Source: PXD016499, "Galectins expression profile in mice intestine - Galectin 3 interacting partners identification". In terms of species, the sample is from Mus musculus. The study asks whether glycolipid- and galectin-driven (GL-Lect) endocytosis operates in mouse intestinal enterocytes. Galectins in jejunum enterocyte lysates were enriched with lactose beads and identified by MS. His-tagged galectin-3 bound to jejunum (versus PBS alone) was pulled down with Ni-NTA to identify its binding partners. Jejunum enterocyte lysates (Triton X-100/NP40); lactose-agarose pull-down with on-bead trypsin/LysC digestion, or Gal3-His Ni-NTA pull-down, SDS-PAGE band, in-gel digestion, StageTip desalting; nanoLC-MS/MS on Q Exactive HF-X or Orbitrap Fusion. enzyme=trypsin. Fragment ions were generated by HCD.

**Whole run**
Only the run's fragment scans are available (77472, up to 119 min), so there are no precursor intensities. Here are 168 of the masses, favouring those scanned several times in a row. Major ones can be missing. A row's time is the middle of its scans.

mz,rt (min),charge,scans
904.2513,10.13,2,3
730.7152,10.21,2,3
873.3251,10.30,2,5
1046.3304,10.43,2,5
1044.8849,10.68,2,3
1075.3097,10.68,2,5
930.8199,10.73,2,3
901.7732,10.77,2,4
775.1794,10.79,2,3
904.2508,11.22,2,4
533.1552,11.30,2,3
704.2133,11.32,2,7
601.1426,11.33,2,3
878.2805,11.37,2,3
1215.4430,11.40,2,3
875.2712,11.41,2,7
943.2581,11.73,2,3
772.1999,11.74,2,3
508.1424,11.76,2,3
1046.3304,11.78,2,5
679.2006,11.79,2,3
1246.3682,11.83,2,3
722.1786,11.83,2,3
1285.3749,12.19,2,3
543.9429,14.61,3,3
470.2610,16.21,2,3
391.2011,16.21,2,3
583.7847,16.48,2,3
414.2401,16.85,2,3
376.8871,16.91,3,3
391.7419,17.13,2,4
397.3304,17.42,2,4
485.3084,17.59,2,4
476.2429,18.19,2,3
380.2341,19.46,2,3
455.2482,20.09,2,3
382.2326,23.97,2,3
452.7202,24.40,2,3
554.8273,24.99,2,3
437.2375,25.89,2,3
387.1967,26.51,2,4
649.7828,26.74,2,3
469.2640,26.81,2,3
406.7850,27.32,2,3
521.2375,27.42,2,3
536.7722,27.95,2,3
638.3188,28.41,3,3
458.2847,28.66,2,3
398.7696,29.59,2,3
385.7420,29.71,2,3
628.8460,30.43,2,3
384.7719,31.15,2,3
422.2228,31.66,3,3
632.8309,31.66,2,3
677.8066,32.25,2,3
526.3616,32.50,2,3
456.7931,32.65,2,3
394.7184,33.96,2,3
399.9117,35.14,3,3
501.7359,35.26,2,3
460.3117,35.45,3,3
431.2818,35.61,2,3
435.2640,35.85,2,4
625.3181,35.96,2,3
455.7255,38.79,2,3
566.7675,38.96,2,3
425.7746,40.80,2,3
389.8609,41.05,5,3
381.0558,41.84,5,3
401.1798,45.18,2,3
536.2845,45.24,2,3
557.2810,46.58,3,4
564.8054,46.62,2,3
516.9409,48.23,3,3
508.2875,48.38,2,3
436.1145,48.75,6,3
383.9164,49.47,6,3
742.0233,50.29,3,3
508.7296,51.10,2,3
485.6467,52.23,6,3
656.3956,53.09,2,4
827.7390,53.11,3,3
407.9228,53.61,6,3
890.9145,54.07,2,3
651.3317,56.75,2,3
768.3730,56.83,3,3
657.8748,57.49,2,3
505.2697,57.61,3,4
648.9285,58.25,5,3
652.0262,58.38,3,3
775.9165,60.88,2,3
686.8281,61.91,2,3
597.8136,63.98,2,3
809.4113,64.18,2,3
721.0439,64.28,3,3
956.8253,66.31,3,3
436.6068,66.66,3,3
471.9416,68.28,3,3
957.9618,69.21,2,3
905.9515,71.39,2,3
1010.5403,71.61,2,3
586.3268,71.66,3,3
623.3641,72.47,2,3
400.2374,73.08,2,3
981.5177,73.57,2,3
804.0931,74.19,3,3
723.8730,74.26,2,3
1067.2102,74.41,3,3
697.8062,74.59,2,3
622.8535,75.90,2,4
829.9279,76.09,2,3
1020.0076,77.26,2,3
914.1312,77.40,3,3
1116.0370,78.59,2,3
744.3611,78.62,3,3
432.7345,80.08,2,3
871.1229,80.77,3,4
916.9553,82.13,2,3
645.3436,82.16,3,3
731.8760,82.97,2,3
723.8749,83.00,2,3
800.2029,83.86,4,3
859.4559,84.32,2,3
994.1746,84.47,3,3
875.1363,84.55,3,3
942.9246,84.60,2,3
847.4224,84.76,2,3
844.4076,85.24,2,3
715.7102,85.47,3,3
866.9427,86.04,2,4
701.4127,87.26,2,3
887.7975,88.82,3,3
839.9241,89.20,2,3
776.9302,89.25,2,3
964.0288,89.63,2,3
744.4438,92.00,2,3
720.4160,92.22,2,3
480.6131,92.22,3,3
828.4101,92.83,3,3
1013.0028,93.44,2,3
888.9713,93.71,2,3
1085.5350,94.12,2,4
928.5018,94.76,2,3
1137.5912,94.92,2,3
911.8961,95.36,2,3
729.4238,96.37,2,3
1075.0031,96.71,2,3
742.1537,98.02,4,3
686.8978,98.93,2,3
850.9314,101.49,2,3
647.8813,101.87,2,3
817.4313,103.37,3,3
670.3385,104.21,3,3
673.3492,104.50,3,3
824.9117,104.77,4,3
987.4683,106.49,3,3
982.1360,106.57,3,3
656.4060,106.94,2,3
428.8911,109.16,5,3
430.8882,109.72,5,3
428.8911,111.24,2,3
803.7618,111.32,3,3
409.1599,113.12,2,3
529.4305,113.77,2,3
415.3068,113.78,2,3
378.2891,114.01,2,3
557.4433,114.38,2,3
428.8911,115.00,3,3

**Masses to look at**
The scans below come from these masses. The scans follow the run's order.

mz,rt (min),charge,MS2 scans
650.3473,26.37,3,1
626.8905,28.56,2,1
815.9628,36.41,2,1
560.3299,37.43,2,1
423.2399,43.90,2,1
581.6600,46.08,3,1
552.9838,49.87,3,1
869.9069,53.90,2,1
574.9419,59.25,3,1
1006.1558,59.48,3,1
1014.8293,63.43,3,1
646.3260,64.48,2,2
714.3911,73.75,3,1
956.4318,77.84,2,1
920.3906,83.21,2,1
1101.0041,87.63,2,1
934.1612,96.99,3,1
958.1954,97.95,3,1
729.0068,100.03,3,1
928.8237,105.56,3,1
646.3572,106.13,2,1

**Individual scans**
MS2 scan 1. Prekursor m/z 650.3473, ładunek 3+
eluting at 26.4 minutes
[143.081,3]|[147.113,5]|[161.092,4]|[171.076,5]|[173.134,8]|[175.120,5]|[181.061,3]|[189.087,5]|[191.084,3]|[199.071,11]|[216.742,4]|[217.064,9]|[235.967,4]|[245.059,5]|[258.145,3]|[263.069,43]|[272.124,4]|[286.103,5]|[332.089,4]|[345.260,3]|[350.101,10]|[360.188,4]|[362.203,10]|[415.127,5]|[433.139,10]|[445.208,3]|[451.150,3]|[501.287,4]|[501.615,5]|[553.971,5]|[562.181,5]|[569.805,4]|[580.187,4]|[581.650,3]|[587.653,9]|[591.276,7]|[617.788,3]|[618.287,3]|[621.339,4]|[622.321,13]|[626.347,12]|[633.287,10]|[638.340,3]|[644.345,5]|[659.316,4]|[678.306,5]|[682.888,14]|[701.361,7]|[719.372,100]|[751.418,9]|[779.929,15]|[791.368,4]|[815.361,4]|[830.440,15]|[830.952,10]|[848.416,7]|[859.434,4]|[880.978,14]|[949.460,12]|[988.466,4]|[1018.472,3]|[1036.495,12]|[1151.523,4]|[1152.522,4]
Top candidate: STTTGHLIYKC(+57.02)GGIDK(+42.05)R, probability 85%
Annotation: y1 175.12 | y2 345.26 | y2²⁺ 173.13 | y9²⁺ 569.81 | y10²⁺ 626.35 | y11²⁺ 682.89 | y12²⁺ 751.42 | y13²⁺ 779.93 | y14³⁺ 553.97 | y15²⁺ 880.98 | y15³⁺ 587.65 | y16³⁺ 621.34 | b2 189.09 | b2-H2O 171.08 | b3-H2O 272.12 | a2 161.09 | p-H2O³⁺ 644.35

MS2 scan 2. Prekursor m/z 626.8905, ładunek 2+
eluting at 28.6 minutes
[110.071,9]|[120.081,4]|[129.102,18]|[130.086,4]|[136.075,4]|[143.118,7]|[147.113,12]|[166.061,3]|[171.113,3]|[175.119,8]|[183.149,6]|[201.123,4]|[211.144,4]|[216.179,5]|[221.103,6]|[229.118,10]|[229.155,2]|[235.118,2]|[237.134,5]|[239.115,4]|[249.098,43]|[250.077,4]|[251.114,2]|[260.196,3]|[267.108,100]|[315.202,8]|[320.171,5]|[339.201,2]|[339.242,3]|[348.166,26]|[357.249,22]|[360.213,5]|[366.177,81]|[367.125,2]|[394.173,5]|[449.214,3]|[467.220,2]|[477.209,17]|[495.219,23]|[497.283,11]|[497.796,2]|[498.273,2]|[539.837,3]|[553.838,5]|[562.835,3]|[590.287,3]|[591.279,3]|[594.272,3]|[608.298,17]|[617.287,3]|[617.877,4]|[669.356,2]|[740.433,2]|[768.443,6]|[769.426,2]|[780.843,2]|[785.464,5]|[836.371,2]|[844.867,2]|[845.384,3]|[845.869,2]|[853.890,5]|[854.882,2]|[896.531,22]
Top candidate: AGIRDGVVKPLK, probability 90%
Annotation: y1 147.11 | y2 260.20 | y3 357.25 | b8 768.44 | b9 896.53 | b11²⁺ 553.84 | y1-H2O 129.10 | y1-NH3 130.09 | y3-H2O 339.24

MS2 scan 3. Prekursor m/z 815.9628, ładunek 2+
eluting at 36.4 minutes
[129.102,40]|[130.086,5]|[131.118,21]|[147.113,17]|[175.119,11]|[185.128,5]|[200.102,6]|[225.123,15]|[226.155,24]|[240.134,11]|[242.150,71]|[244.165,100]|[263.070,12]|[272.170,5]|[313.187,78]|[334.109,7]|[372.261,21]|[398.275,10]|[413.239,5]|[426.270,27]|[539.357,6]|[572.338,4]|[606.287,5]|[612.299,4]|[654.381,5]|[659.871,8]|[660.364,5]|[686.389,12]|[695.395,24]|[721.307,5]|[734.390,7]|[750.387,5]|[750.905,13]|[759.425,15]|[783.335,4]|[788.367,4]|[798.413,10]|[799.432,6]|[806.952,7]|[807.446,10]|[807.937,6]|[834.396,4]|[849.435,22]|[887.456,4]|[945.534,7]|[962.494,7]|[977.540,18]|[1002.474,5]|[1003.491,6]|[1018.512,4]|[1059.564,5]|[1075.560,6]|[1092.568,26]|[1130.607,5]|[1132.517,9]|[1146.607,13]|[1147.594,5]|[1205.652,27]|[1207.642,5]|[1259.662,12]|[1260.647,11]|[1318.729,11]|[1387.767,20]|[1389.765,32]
Top candidate: IQALLDKYNAEKPK, probability 99%
Annotation: y1 147.11 | y2 244.17 | y3 372.26 | y5 572.34 | y6 686.39 | y7 849.44 | y8 977.54 | y9 1092.57 | y10 1205.65 | y11 1318.73 | y11²⁺ 659.87 | y12 1389.77 | y12²⁺ 695.40 | y13²⁺ 759.43 | b2 242.15 | b3 313.19 | b4 426.27 | b5 539.36 | b6 654.38 | b8 945.53 | b9 1059.56 | b10 1130.61 | b11 1259.66 | b12 1387.77 | y1-H2O 129.10 | y1-NH3 130.09 | y2-H2O 226.16 | y13-NH3²⁺ 750.91 | b2-NH3 225.12 | b13-NH3²⁺ 734.39 | a4 398.28 | p-H2O²⁺ 806.95 | p-NH3²⁺ 807.45 | internal AL 185.13 | internal QA 200.10 | internal ALLD 413.24

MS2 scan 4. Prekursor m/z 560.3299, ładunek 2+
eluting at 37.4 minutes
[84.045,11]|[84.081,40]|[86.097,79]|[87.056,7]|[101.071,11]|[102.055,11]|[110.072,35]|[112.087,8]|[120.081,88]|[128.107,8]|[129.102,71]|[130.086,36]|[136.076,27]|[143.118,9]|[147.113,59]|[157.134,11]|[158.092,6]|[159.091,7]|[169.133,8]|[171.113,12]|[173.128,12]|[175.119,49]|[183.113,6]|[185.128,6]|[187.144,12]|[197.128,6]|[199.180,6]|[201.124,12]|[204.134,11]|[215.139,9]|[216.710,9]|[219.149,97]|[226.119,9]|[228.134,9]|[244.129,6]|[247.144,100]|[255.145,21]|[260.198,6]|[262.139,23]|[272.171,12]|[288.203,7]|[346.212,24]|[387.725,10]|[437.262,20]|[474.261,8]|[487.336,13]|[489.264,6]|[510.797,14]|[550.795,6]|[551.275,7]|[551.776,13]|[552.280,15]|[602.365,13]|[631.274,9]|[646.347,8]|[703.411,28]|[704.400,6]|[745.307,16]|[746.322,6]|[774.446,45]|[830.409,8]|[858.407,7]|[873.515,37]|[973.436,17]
Top candidate: VFVATDAIRK, probability 99%
Annotation: y1 147.11 | y4 487.34 | y5 602.37 | y6 703.41 | y7 774.45 | y7²⁺ 387.73 | y8 873.52 | y8²⁺ 437.26 | y9²⁺ 510.80 | b2 247.14 | b3 346.21 | y1-H2O 129.10 | y1-NH3 130.09 | a2 219.15 | internal VA-CO 143.12 | internal AI-CO 157.13 | internal VA 171.11 | internal AI 185.13 | Imm-K-NH3 84.08 | Imm-L/I 86.10 | Imm-R-NH3 112.09 | Imm-F 120.08

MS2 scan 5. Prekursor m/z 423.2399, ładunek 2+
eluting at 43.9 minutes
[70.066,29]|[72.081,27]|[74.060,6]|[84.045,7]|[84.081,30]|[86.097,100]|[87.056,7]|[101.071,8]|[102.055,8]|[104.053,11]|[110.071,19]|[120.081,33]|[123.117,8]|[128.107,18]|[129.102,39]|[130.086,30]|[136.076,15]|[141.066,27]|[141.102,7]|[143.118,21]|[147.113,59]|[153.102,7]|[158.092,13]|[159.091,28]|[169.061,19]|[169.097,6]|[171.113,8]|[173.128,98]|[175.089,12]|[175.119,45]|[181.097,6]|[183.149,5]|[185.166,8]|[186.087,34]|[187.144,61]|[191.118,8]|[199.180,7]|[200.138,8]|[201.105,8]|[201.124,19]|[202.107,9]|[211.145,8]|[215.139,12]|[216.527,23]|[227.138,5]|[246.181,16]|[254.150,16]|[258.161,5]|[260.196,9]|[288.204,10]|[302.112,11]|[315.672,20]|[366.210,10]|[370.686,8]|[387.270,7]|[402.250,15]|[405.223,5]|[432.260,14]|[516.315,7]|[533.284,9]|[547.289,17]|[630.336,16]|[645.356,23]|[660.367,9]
Top candidate: SIEEVLR, probability 35% / SLEEVLR, probability 35%
The I/L forms fit the peaks equally well.
Annotation for the leading candidate: y1 175.12 | y2 288.20 | y3 387.27 | y4 516.32 | y5 645.36 | b2 201.12 | y1-NH3 158.09 | a2 173.13 | Imm-V 72.08 | Imm-E-H2O 84.05 | Imm-L/I 86.10 | Imm-E 102.06

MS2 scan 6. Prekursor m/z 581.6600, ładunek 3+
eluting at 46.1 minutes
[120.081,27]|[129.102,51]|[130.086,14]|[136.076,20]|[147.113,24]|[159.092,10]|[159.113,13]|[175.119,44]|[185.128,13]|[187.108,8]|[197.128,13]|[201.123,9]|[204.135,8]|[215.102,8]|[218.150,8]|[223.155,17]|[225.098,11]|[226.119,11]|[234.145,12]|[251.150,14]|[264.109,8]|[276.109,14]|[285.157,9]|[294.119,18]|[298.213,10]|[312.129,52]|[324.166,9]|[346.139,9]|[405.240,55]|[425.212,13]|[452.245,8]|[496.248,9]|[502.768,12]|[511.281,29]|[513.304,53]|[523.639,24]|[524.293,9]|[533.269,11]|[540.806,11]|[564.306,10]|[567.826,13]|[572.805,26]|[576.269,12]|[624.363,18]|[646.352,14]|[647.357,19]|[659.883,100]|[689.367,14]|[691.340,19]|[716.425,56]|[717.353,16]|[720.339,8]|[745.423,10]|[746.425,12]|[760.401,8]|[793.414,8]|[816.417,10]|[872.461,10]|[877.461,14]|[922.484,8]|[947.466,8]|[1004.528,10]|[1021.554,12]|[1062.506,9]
Top candidate: SSHIALIPDVEHIRR, probability 99%
Annotation: y1 175.12 | y6²⁺ 405.24 | y8 1021.55 | y8²⁺ 511.28 | y9²⁺ 567.83 | y10²⁺ 624.36 | y11²⁺ 659.88 | y12²⁺ 716.43 | y13³⁺ 523.64 | b3 312.13 | b4 425.21 | b5 496.25 | y8-NH3 1004.53 | y8-NH3²⁺ 502.77 | b3-H2O 294.12 | b11-H2O²⁺ 572.81 | internal IA 185.13 | internal DV-CO 187.11 | internal DV 215.10 | internal HI-CO 223.16 | internal SH 225.10 | internal HI 251.15 | internal IAL 298.21 | internal PDVEHI 691.34

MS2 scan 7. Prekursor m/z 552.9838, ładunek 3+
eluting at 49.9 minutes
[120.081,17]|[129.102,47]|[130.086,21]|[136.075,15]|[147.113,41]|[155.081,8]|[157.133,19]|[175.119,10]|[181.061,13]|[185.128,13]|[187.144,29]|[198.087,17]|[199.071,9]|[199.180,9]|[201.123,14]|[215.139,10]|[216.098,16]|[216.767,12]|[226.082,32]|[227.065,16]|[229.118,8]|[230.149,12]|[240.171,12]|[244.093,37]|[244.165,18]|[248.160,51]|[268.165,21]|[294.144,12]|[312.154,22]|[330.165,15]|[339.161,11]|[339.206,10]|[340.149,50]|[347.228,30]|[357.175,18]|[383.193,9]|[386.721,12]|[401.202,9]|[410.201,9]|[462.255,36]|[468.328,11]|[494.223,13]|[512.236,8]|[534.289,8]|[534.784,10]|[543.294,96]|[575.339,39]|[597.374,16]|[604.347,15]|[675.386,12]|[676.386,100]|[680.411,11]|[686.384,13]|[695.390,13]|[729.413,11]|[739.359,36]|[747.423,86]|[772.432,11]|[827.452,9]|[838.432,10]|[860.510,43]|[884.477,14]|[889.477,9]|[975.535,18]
Relative to scan 3, the neutral mass is about 26.02 Da heavier. The peaks in common include scan 3's y1, y2, y6 and y12²⁺. Moved by the same mass: that scan's b2 to 268.17, b3 to 339.21.
Top candidate: (+26.02)-IQALLDKYNAEKPK, probability 80%
Annotation: y1 147.11 | y2 244.17 | y6 686.38 | y12²⁺ 695.39 | b2 268.17 | b3 339.21 | b9²⁺ 543.29 | y1-H2O 129.10 | y1-NH3 130.09 | b9-H2O²⁺ 534.29 | b9-NH3²⁺ 534.78 | a2 240.17 | Imm-Y 136.08

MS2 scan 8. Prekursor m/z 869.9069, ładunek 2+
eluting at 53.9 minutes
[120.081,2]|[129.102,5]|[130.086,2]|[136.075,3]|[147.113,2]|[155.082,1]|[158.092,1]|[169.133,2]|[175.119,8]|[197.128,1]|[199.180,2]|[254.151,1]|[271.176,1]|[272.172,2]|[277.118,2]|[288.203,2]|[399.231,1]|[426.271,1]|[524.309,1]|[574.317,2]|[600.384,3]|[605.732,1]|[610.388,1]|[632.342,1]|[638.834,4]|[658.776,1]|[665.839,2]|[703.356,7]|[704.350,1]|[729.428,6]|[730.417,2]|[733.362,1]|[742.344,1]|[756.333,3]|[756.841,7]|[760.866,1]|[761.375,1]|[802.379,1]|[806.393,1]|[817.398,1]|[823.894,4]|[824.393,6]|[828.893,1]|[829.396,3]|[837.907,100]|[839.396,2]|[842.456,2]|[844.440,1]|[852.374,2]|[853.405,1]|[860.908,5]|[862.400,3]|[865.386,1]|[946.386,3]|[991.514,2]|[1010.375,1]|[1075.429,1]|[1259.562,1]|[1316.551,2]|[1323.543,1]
Top candidate: AM(+15.99)DEERFDEAIQLR, probability 99%
Annotation: y1 175.12 | y2 288.20 | y5 600.38 | y6 729.43 | y7 844.44 | y8 991.51 | y9²⁺ 574.32 | y10²⁺ 638.83 | y11²⁺ 703.36 | y12²⁺ 760.87 | b8 1010.38 | b10²⁺ 605.73 | b11 1323.54 | y1-NH3 158.09 | y2-NH3 271.18 | y3-NH3 399.23 | b2-CH4SO 155.08 | b8-CH4SO 946.39 | b9-CH4SO 1075.43 | p-CH4SO²⁺ 837.91 | p-H2O²⁺ 860.91 | internal AIQL 426.27 | Imm-F 120.08

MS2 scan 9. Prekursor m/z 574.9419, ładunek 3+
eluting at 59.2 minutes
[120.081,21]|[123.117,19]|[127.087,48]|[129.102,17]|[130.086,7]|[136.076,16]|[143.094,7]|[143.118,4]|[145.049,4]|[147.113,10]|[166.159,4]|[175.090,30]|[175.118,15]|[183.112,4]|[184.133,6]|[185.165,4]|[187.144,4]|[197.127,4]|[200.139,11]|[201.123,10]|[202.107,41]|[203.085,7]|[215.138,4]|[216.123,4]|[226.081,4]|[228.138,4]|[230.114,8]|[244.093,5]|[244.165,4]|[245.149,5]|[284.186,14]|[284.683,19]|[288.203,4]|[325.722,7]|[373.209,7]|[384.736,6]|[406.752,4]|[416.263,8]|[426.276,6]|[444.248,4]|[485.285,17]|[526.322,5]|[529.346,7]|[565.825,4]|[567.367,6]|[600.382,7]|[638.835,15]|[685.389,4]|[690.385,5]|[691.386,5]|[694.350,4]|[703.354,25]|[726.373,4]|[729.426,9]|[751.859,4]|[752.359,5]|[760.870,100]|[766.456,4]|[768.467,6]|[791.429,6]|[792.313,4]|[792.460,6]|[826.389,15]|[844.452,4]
Against scan 8, the neutral mass is about 16.00 Da lighter. Recurring here: scan 8's y1, y2, y5, y6, y7, y10²⁺, y11²⁺ and y12²⁺.
Top candidate: AMDEERFDEAIQLR, probability 99%
Annotation: y1 175.12 | y2 288.20 | y3 416.26 | y4 529.35 | y5 600.38 | y6 729.43 | y7 844.45 | y10²⁺ 638.84 | y11²⁺ 703.35 | y12²⁺ 760.87 | y13²⁺ 826.39 | b2 203.09 | y11-H2O²⁺ 694.35 | y12-H2O²⁺ 751.86 | y12-NH3²⁺ 752.36 | a2 175.09 | Imm-F 120.08

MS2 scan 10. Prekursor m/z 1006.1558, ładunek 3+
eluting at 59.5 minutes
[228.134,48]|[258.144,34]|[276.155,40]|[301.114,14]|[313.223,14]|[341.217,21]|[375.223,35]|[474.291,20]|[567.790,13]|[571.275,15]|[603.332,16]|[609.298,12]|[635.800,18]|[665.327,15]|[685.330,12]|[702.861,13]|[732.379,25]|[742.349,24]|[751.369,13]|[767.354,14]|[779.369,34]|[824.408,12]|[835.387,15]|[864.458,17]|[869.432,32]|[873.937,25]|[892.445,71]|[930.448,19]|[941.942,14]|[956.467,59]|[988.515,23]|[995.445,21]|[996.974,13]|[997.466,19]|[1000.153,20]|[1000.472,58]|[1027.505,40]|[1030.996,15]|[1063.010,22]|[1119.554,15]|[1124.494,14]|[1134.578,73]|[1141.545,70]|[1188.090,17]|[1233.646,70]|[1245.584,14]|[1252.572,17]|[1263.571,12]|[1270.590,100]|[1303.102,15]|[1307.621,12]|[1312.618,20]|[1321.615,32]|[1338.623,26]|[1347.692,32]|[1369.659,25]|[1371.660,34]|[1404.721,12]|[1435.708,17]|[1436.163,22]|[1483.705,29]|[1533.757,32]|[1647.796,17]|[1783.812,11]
Top candidate: AGVLADDHLIEVNGENVENASHEEVVEK, probability 99%
Annotation: y2 276.16 | y3 375.22 | y4 474.29 | y5 603.33 | y6 732.38 | y7 869.43 | y8 956.47 | y9 1027.51 | y10 1141.55 | y10²⁺ 571.28 | y11 1270.59 | y11²⁺ 635.80 | y12 1369.66 | y12²⁺ 685.33 | y13 1483.71 | y13²⁺ 742.35 | y15²⁺ 835.39 | y16 1783.81 | y17²⁺ 941.94 | y19²⁺ 1063.01 | y20²⁺ 1119.55 | y21²⁺ 1188.09 | y22²⁺ 1245.58 | y23²⁺ 1303.10 | y24²⁺ 1338.62 | y25³⁺ 930.45 | b3 228.13 | b4 341.22 | b8 779.37 | b9 892.45 | b11 1134.58 | b11²⁺ 567.79 | b12 1233.65 | b13 1347.69 | b14 1404.72 | b14²⁺ 702.86 | b15 1533.76 | b16 1647.80 | b16²⁺ 824.41 | b17²⁺ 873.94 | b20²⁺ 1031.00 | b25²⁺ 1321.62 | y2-H2O 258.14 | y11-H2O 1252.57 | y18-H2O²⁺ 997.47 | y26-H2O²⁺ 1435.71 | b24-NH3²⁺ 1263.57 | b25-H2O²⁺ 1312.62 | a4 313.22 | a8 751.37 | a9 864.46 | p-H2O³⁺ 1000.15 | p-NH3³⁺ 1000.47 | internal NGE 301.11

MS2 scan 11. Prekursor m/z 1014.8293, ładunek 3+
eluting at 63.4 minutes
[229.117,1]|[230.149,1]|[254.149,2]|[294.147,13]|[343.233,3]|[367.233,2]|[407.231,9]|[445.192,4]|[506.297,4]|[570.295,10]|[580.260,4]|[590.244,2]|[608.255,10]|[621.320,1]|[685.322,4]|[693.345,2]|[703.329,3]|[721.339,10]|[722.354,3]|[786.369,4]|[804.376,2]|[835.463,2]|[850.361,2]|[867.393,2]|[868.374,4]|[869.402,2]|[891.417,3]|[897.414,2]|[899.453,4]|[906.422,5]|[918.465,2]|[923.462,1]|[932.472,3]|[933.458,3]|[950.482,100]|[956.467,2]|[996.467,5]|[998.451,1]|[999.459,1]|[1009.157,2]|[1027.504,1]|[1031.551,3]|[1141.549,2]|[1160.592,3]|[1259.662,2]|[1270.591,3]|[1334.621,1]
Top candidate: (+26.02)-AGVLADDHLIEVNGENVENASHEEVVEK, probability 30%
Annotation: y8 956.47 | y9 1027.50 | y10 1141.55 | y11 1270.59 | b3 254.15 | b4 367.23 | b9 918.47 | b10 1031.55 | b11 1160.59 | b12 1259.66 | b25²⁺ 1334.62 | p-NH3³⁺ 1009.16

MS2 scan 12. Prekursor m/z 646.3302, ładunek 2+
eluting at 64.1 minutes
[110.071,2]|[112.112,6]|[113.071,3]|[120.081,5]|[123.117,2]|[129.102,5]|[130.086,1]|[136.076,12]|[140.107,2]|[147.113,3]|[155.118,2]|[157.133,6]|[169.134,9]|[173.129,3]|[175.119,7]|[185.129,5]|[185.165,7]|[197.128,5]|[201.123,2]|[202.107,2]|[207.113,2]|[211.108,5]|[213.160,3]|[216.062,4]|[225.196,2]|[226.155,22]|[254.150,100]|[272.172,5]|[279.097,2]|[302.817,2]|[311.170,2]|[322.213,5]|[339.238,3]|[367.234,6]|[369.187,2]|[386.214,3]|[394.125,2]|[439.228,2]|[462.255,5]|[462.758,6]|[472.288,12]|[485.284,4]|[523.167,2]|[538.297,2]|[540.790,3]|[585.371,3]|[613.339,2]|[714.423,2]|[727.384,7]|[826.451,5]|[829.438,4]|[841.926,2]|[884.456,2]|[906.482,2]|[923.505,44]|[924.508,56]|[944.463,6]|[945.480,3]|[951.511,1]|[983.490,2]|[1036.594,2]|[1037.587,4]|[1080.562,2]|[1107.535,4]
Top candidate: LAYDDEIPSLR, probability 90%
Annotation: y1 175.12 | y4 472.29 | y5 585.37 | y6 714.42 | y7 829.44 | y8 944.46 | y9 1107.54 | b2 185.13 | a2 157.13 | Imm-Y 136.08

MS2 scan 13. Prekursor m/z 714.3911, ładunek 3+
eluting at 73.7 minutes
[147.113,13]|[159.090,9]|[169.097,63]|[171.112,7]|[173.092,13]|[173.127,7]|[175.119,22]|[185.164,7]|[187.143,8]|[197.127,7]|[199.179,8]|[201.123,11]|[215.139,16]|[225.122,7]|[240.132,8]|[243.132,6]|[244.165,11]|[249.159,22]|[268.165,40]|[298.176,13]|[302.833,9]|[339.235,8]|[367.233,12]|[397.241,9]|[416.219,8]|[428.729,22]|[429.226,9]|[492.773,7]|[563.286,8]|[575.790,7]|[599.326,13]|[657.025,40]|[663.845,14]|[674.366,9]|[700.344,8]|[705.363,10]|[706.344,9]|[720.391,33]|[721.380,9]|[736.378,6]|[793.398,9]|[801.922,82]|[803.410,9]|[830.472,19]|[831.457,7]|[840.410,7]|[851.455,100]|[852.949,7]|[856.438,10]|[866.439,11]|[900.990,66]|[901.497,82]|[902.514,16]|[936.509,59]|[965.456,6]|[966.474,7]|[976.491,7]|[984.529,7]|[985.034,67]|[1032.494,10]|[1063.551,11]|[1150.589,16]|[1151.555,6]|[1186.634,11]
Top candidate: TAPAVVYIEILDRHPFSGR, probability 99%
Annotation: y1 175.12 | y5 563.29 | y6 700.34 | y7²⁺ 428.73 | y10²⁺ 599.33 | y11²⁺ 663.85 | y12²⁺ 720.39 | y13²⁺ 801.92 | y14²⁺ 851.46 | y15²⁺ 900.99 | y16²⁺ 936.51 | y17²⁺ 985.03 | y17³⁺ 657.03 | b2 173.09 | internal AP 169.10 | internal AV 171.11 | internal IE-CO 215.14 | internal IE-H2O 225.12 | internal APA 240.13 | internal IE 243.13 | internal PAV 268.17 | internal PAVV 367.23 | y15²⁺+i 901.50

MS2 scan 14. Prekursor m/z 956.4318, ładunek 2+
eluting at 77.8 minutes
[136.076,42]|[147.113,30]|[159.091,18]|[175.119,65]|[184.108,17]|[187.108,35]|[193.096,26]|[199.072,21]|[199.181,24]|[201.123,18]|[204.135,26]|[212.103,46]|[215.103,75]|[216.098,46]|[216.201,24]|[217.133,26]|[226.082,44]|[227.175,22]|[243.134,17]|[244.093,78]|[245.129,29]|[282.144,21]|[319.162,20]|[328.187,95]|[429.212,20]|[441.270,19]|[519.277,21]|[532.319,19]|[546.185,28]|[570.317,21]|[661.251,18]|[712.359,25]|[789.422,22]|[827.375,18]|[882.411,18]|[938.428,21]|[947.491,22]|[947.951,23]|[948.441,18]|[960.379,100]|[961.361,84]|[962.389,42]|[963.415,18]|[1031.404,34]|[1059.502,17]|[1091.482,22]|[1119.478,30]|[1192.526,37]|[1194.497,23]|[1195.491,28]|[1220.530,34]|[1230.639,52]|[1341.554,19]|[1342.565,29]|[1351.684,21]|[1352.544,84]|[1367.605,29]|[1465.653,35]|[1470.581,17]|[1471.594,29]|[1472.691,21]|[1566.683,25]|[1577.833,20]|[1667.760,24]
Top candidate: FPTTIC(+57.02)TESFQFYDR, probability 99%
Annotation: y1 175.12 | y8 1091.48 | y9 1192.53 | y10 1352.54 | y11 1465.65 | y12 1566.68 | y13 1667.76 | b2 245.13 | b4-H2O 429.21 | a2 217.13 | Imm-Y 136.08

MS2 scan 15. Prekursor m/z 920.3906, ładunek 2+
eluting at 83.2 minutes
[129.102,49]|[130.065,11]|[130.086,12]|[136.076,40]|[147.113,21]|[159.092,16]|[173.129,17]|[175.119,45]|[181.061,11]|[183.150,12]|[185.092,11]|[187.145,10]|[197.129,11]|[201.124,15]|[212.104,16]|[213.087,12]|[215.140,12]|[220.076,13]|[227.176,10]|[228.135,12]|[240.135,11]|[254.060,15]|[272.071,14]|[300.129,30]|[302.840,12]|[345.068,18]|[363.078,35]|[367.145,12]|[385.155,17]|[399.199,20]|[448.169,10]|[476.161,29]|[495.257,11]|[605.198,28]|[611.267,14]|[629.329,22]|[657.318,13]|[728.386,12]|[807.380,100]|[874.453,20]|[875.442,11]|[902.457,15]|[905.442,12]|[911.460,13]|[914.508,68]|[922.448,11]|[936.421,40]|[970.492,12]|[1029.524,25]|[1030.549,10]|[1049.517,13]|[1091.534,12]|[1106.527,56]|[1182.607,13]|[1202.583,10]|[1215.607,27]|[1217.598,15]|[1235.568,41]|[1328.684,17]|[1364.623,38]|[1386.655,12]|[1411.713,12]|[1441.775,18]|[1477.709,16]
Top candidate: (+42.01)-C(+57.02)C(+57.02)LEEGLEPVC(+57.02)FER, probability 90%
Annotation: y1 175.12 | y4 611.27 | y6 807.38 | y7 936.42 | y8 1049.52 | y9 1106.53 | y10 1235.57 | y11 1364.62 | y12 1477.71 | b2 363.08 | b3 476.16 | b4 605.20 | b2-H2O 345.07 | a3 448.17

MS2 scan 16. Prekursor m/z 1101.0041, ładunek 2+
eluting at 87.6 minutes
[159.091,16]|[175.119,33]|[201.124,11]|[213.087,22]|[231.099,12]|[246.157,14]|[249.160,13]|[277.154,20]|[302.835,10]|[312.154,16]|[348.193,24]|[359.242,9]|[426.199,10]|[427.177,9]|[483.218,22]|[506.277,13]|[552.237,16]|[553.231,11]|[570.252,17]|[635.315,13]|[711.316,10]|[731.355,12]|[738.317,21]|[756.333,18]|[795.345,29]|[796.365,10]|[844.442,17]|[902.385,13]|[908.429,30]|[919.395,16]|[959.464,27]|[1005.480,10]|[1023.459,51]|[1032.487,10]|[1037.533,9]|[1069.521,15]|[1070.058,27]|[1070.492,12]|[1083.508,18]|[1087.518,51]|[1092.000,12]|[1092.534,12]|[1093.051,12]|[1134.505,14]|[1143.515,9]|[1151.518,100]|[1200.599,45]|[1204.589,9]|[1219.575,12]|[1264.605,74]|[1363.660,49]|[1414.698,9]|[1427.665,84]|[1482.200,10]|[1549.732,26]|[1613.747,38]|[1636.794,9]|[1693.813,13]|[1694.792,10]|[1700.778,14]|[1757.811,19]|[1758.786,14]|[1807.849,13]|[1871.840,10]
Top candidate: ETVNGSWYIQDLC(+57.02)EM(+15.99)LAR, probability 99%
Annotation: y1 175.12 | y2 246.16 | y3 359.24 | y4 506.28 | y5 635.32 | y6 795.35 | y7 908.43 | y8 1023.46 | y9 1151.52 | y10 1264.61 | y11 1427.67 | y12 1613.75 | y13 1700.78 | y14 1757.81 | y15 1871.84 | b2 231.10 | y6-CH4SO 731.36 | y8-CH4SO 959.46 | y9-CH4SO 1087.52 | y9-NH3 1134.51 | y10-CH4SO 1200.60 | y11-CH4SO 1363.66 | y15-CH4SO 1807.85 | b2-H2O 213.09 | b3-H2O 312.15 | b4-H2O 426.20 | b4-NH3 427.18 | b5-H2O 483.22 | b6-H2O 570.25 | b7-H2O 756.33 | b8-H2O 919.40 | b9-H2O 1032.49 | p-H2O²⁺ 1092.00 | internal TV 201.12 | internal YI-CO 249.16 | internal YI 277.15 | Imm-W 159.09

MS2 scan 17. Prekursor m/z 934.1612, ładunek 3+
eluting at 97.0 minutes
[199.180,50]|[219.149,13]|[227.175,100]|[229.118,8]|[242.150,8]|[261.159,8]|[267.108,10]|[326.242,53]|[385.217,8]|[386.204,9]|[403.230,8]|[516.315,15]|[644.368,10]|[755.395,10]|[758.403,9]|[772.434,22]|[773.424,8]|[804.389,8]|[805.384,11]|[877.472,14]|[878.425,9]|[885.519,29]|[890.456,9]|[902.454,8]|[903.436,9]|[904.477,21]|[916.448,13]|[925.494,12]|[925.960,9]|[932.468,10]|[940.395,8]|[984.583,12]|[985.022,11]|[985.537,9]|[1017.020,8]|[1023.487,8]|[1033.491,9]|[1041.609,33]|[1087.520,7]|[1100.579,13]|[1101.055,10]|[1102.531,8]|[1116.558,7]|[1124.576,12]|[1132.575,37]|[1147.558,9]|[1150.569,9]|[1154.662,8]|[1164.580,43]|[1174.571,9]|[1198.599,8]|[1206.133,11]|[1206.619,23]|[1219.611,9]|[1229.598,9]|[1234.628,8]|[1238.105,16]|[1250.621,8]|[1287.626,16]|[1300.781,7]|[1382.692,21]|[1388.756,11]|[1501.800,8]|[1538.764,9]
Top candidate: LLVFPM(+15.99)DGSHWLSM(+15.99)LGVIQQLQQK, probability 90%
Annotation: y3 403.23 | y4 516.32 | y5 644.37 | y6 772.43 | y7 885.52 | y8 984.58 | y9 1041.61 | y12 1388.76 | y17²⁺ 985.02 | y20²⁺ 1164.58 | y21²⁺ 1238.11 | y22²⁺ 1287.63 | b2 227.18 | b3 326.24 | y3-H2O 385.22 | y3-NH3 386.20 | y6-NH3 755.40 | y15-NH3²⁺ 904.48 | y20-CH4SO²⁺ 1132.58 | y21-NH3²⁺ 1229.60 | a2 199.18 | internal IQ 242.15

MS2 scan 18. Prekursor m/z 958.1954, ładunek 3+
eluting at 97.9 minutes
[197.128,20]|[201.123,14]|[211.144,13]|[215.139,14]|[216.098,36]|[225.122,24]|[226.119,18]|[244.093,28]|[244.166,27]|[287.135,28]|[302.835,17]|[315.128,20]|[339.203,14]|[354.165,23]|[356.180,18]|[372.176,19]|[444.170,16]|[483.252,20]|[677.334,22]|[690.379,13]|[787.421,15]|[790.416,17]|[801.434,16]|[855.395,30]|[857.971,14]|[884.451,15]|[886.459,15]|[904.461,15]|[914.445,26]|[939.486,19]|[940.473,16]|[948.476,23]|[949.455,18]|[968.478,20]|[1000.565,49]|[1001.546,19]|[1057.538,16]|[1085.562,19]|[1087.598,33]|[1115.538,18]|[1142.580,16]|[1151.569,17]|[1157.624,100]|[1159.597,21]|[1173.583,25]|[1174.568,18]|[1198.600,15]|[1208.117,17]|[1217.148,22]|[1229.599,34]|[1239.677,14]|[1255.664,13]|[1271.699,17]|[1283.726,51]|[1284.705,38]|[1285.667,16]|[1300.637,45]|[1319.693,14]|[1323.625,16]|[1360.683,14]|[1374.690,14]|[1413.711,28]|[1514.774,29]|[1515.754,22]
Top candidate: NEAEMLAINKVFKIIPGVVDGEFLPK via the M+1 peak, probability 85%
Annotation: y2 244.17 | y6 690.38 | y8 904.46 | y11 1157.62 | y18²⁺ 1000.57 | b2 244.09 | b3 315.13 | b4 444.17 | b12 1360.68 | b14²⁺ 801.43 | b15²⁺ 857.97 | y8-H2O 886.46 | b8-NH3 855.40 | a2 216.10 | a3 287.14

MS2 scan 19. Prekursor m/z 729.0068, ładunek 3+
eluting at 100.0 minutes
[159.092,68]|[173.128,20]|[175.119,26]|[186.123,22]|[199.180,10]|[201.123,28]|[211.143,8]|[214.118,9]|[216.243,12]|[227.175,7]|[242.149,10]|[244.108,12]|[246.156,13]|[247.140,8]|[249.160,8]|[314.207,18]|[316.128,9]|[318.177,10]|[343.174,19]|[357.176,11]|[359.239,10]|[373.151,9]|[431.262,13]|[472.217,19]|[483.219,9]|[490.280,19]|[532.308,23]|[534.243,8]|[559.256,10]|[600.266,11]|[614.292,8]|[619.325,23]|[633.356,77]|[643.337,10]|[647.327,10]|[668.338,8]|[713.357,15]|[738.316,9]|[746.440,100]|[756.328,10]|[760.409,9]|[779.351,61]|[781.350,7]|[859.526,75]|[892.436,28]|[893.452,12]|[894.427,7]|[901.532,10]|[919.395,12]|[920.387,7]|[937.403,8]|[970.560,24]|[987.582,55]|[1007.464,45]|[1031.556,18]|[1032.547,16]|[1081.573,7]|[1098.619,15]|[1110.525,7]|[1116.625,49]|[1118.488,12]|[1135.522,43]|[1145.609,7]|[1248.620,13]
Compared with scan 16, the neutral mass is about 16.00 Da lighter. The peaks in common include scan 16's y1, y2 and y3. Shifted by that mass: that scan's y4 to 490.28, y5 to 619.33, y6 to 779.35, y7 to 892.44, y8 to 1007.46.
Top candidate: ETVNGSWYIQDLC(+57.02)EMLAR, probability 99%
Annotation: y1 175.12 | y2 246.16 | y3 359.24 | y4 490.28 | y5 619.33 | y6 779.35 | y7 892.44 | y8 1007.46 | y9 1135.52 | b8 937.40 | y9-NH3 1118.49 | y9-H2O²⁺ 559.26 | b5-H2O 483.22 | b7-H2O 756.33 | b8-H2O 919.40 | internal IQD 357.18 | Imm-W 159.09

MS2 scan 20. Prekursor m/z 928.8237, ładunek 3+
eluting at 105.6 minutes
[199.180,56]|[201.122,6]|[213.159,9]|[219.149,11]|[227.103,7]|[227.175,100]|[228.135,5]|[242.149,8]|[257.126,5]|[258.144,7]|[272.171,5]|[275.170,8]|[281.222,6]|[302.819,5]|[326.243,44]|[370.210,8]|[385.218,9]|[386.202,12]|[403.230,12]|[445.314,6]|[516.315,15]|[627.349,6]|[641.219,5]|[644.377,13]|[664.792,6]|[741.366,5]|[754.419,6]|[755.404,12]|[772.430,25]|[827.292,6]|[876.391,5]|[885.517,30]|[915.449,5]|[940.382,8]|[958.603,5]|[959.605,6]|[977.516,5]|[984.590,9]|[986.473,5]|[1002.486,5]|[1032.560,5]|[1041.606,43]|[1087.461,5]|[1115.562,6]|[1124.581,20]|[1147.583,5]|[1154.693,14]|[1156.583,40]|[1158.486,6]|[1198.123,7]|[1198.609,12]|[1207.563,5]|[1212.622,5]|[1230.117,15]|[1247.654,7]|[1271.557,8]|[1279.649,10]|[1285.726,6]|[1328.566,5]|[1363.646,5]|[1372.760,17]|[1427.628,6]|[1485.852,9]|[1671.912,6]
Relative to scan 17, the neutral mass is about 16.01 Da lighter. The peaks in common include that scan's b3, y3, y4, y5, y6, y7, y8 and y9. Shifted by that mass, divided by the ion's charge: scan 17's y12 to 1372.76, y20²⁺ to 1156.58, y21²⁺ to 1230.12.
Top candidate: LLVFPM(+15.99)DGSHWLSMLGVIQQLQQK, probability 99%
Annotation: y2 275.17 | y3 403.23 | y4 516.32 | y5 644.38 | y6 772.43 | y7 885.52 | y8 984.59 | y9 1041.61 | y10 1154.69 | y11 1285.73 | y12 1372.76 | y13 1485.85 | y14 1671.91 | y20²⁺ 1156.58 | y21²⁺ 1230.12 | y22²⁺ 1279.65 | b2 227.18 | b3 326.24 | y2-NH3 258.14 | y3-H2O 385.22 | y3-NH3 386.20 | y5-NH3 627.35 | y6-NH3 755.40 | y20-CH4SO²⁺ 1124.58 | y20-H2O²⁺ 1147.58 | y21-CH4SO²⁺ 1198.12 | y22-CH4SO²⁺ 1247.65 | b13-H2O²⁺ 741.37 | a2 199.18 | internal LS 201.12 | internal LV 213.16 | internal IQ 242.15 | internal QQ 257.13 | internal IQQ 370.21

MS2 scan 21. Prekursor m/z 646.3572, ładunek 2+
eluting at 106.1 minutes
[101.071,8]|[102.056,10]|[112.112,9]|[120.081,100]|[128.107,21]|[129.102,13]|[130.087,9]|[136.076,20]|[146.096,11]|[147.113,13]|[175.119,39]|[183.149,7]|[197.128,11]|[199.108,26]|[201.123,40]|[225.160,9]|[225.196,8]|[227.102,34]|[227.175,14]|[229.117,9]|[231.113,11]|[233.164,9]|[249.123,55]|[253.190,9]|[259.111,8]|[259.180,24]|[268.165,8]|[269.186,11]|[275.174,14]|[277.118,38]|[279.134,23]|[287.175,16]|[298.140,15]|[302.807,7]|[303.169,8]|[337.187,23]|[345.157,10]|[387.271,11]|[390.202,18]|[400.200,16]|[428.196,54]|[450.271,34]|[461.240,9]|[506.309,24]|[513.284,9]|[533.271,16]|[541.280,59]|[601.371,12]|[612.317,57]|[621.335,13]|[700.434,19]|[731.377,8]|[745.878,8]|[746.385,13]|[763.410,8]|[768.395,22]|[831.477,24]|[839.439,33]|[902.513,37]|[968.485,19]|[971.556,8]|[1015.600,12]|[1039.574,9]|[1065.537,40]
Top candidate: (+42.01)-SFLAMVVDIVR, probability 80%
Annotation: y1 175.12 | y3 387.27 | y5 601.37 | y6 700.43 | y7 831.48 | y8 902.51 | y9 1015.60 | b2 277.12 | b3 390.20 | b4 461.24 | b2-H2O 259.11 | a1 102.06 | a2 249.12 | Imm-F 120.08

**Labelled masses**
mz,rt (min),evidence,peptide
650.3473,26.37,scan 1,STTTGHLIYKC(+57.02)GGIDK(+42.05)R
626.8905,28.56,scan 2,AGIRDGVVKPLK
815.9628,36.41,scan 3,IQALLDKYNAEKPK
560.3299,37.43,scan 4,VFVATDAIRK
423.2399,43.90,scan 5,SIEEVLR (only a guess)
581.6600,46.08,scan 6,SSHIALIPDVEHIRR
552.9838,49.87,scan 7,(+26.02)-IQALLDKYNAEKPK (uncertain)
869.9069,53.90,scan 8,AM(+15.99)DEERFDEAIQLR
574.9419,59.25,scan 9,AMDEERFDEAIQLR
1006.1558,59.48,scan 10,AGVLADDHLIEVNGENVENASHEEVVEK
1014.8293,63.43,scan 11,(+26.02)-AGVLADDHLIEVNGENVENASHEEVVEK (only a guess)
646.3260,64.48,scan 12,LAYDDEIPSLR
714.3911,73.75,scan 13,TAPAVVYIEILDRHPFSGR
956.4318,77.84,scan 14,FPTTIC(+57.02)TESFQFYDR
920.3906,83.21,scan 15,(+42.01)-C(+57.02)C(+57.02)LEEGLEPVC(+57.02)FER
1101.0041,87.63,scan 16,ETVNGSWYIQDLC(+57.02)EM(+15.99)LAR
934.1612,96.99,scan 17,LLVFPM(+15.99)DGSHWLSM(+15.99)LGVIQQLQQK
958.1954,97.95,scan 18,NEAEMLAINKVFKIIPGVVDGEFLPK via the M+1 peak
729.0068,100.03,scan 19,ETVNGSWYIQDLC(+57.02)EMLAR
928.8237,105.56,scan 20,LLVFPM(+15.99)DGSHWLSMLGVIQQLQQK
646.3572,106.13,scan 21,(+42.01)-SFLAMVVDIVR (uncertain)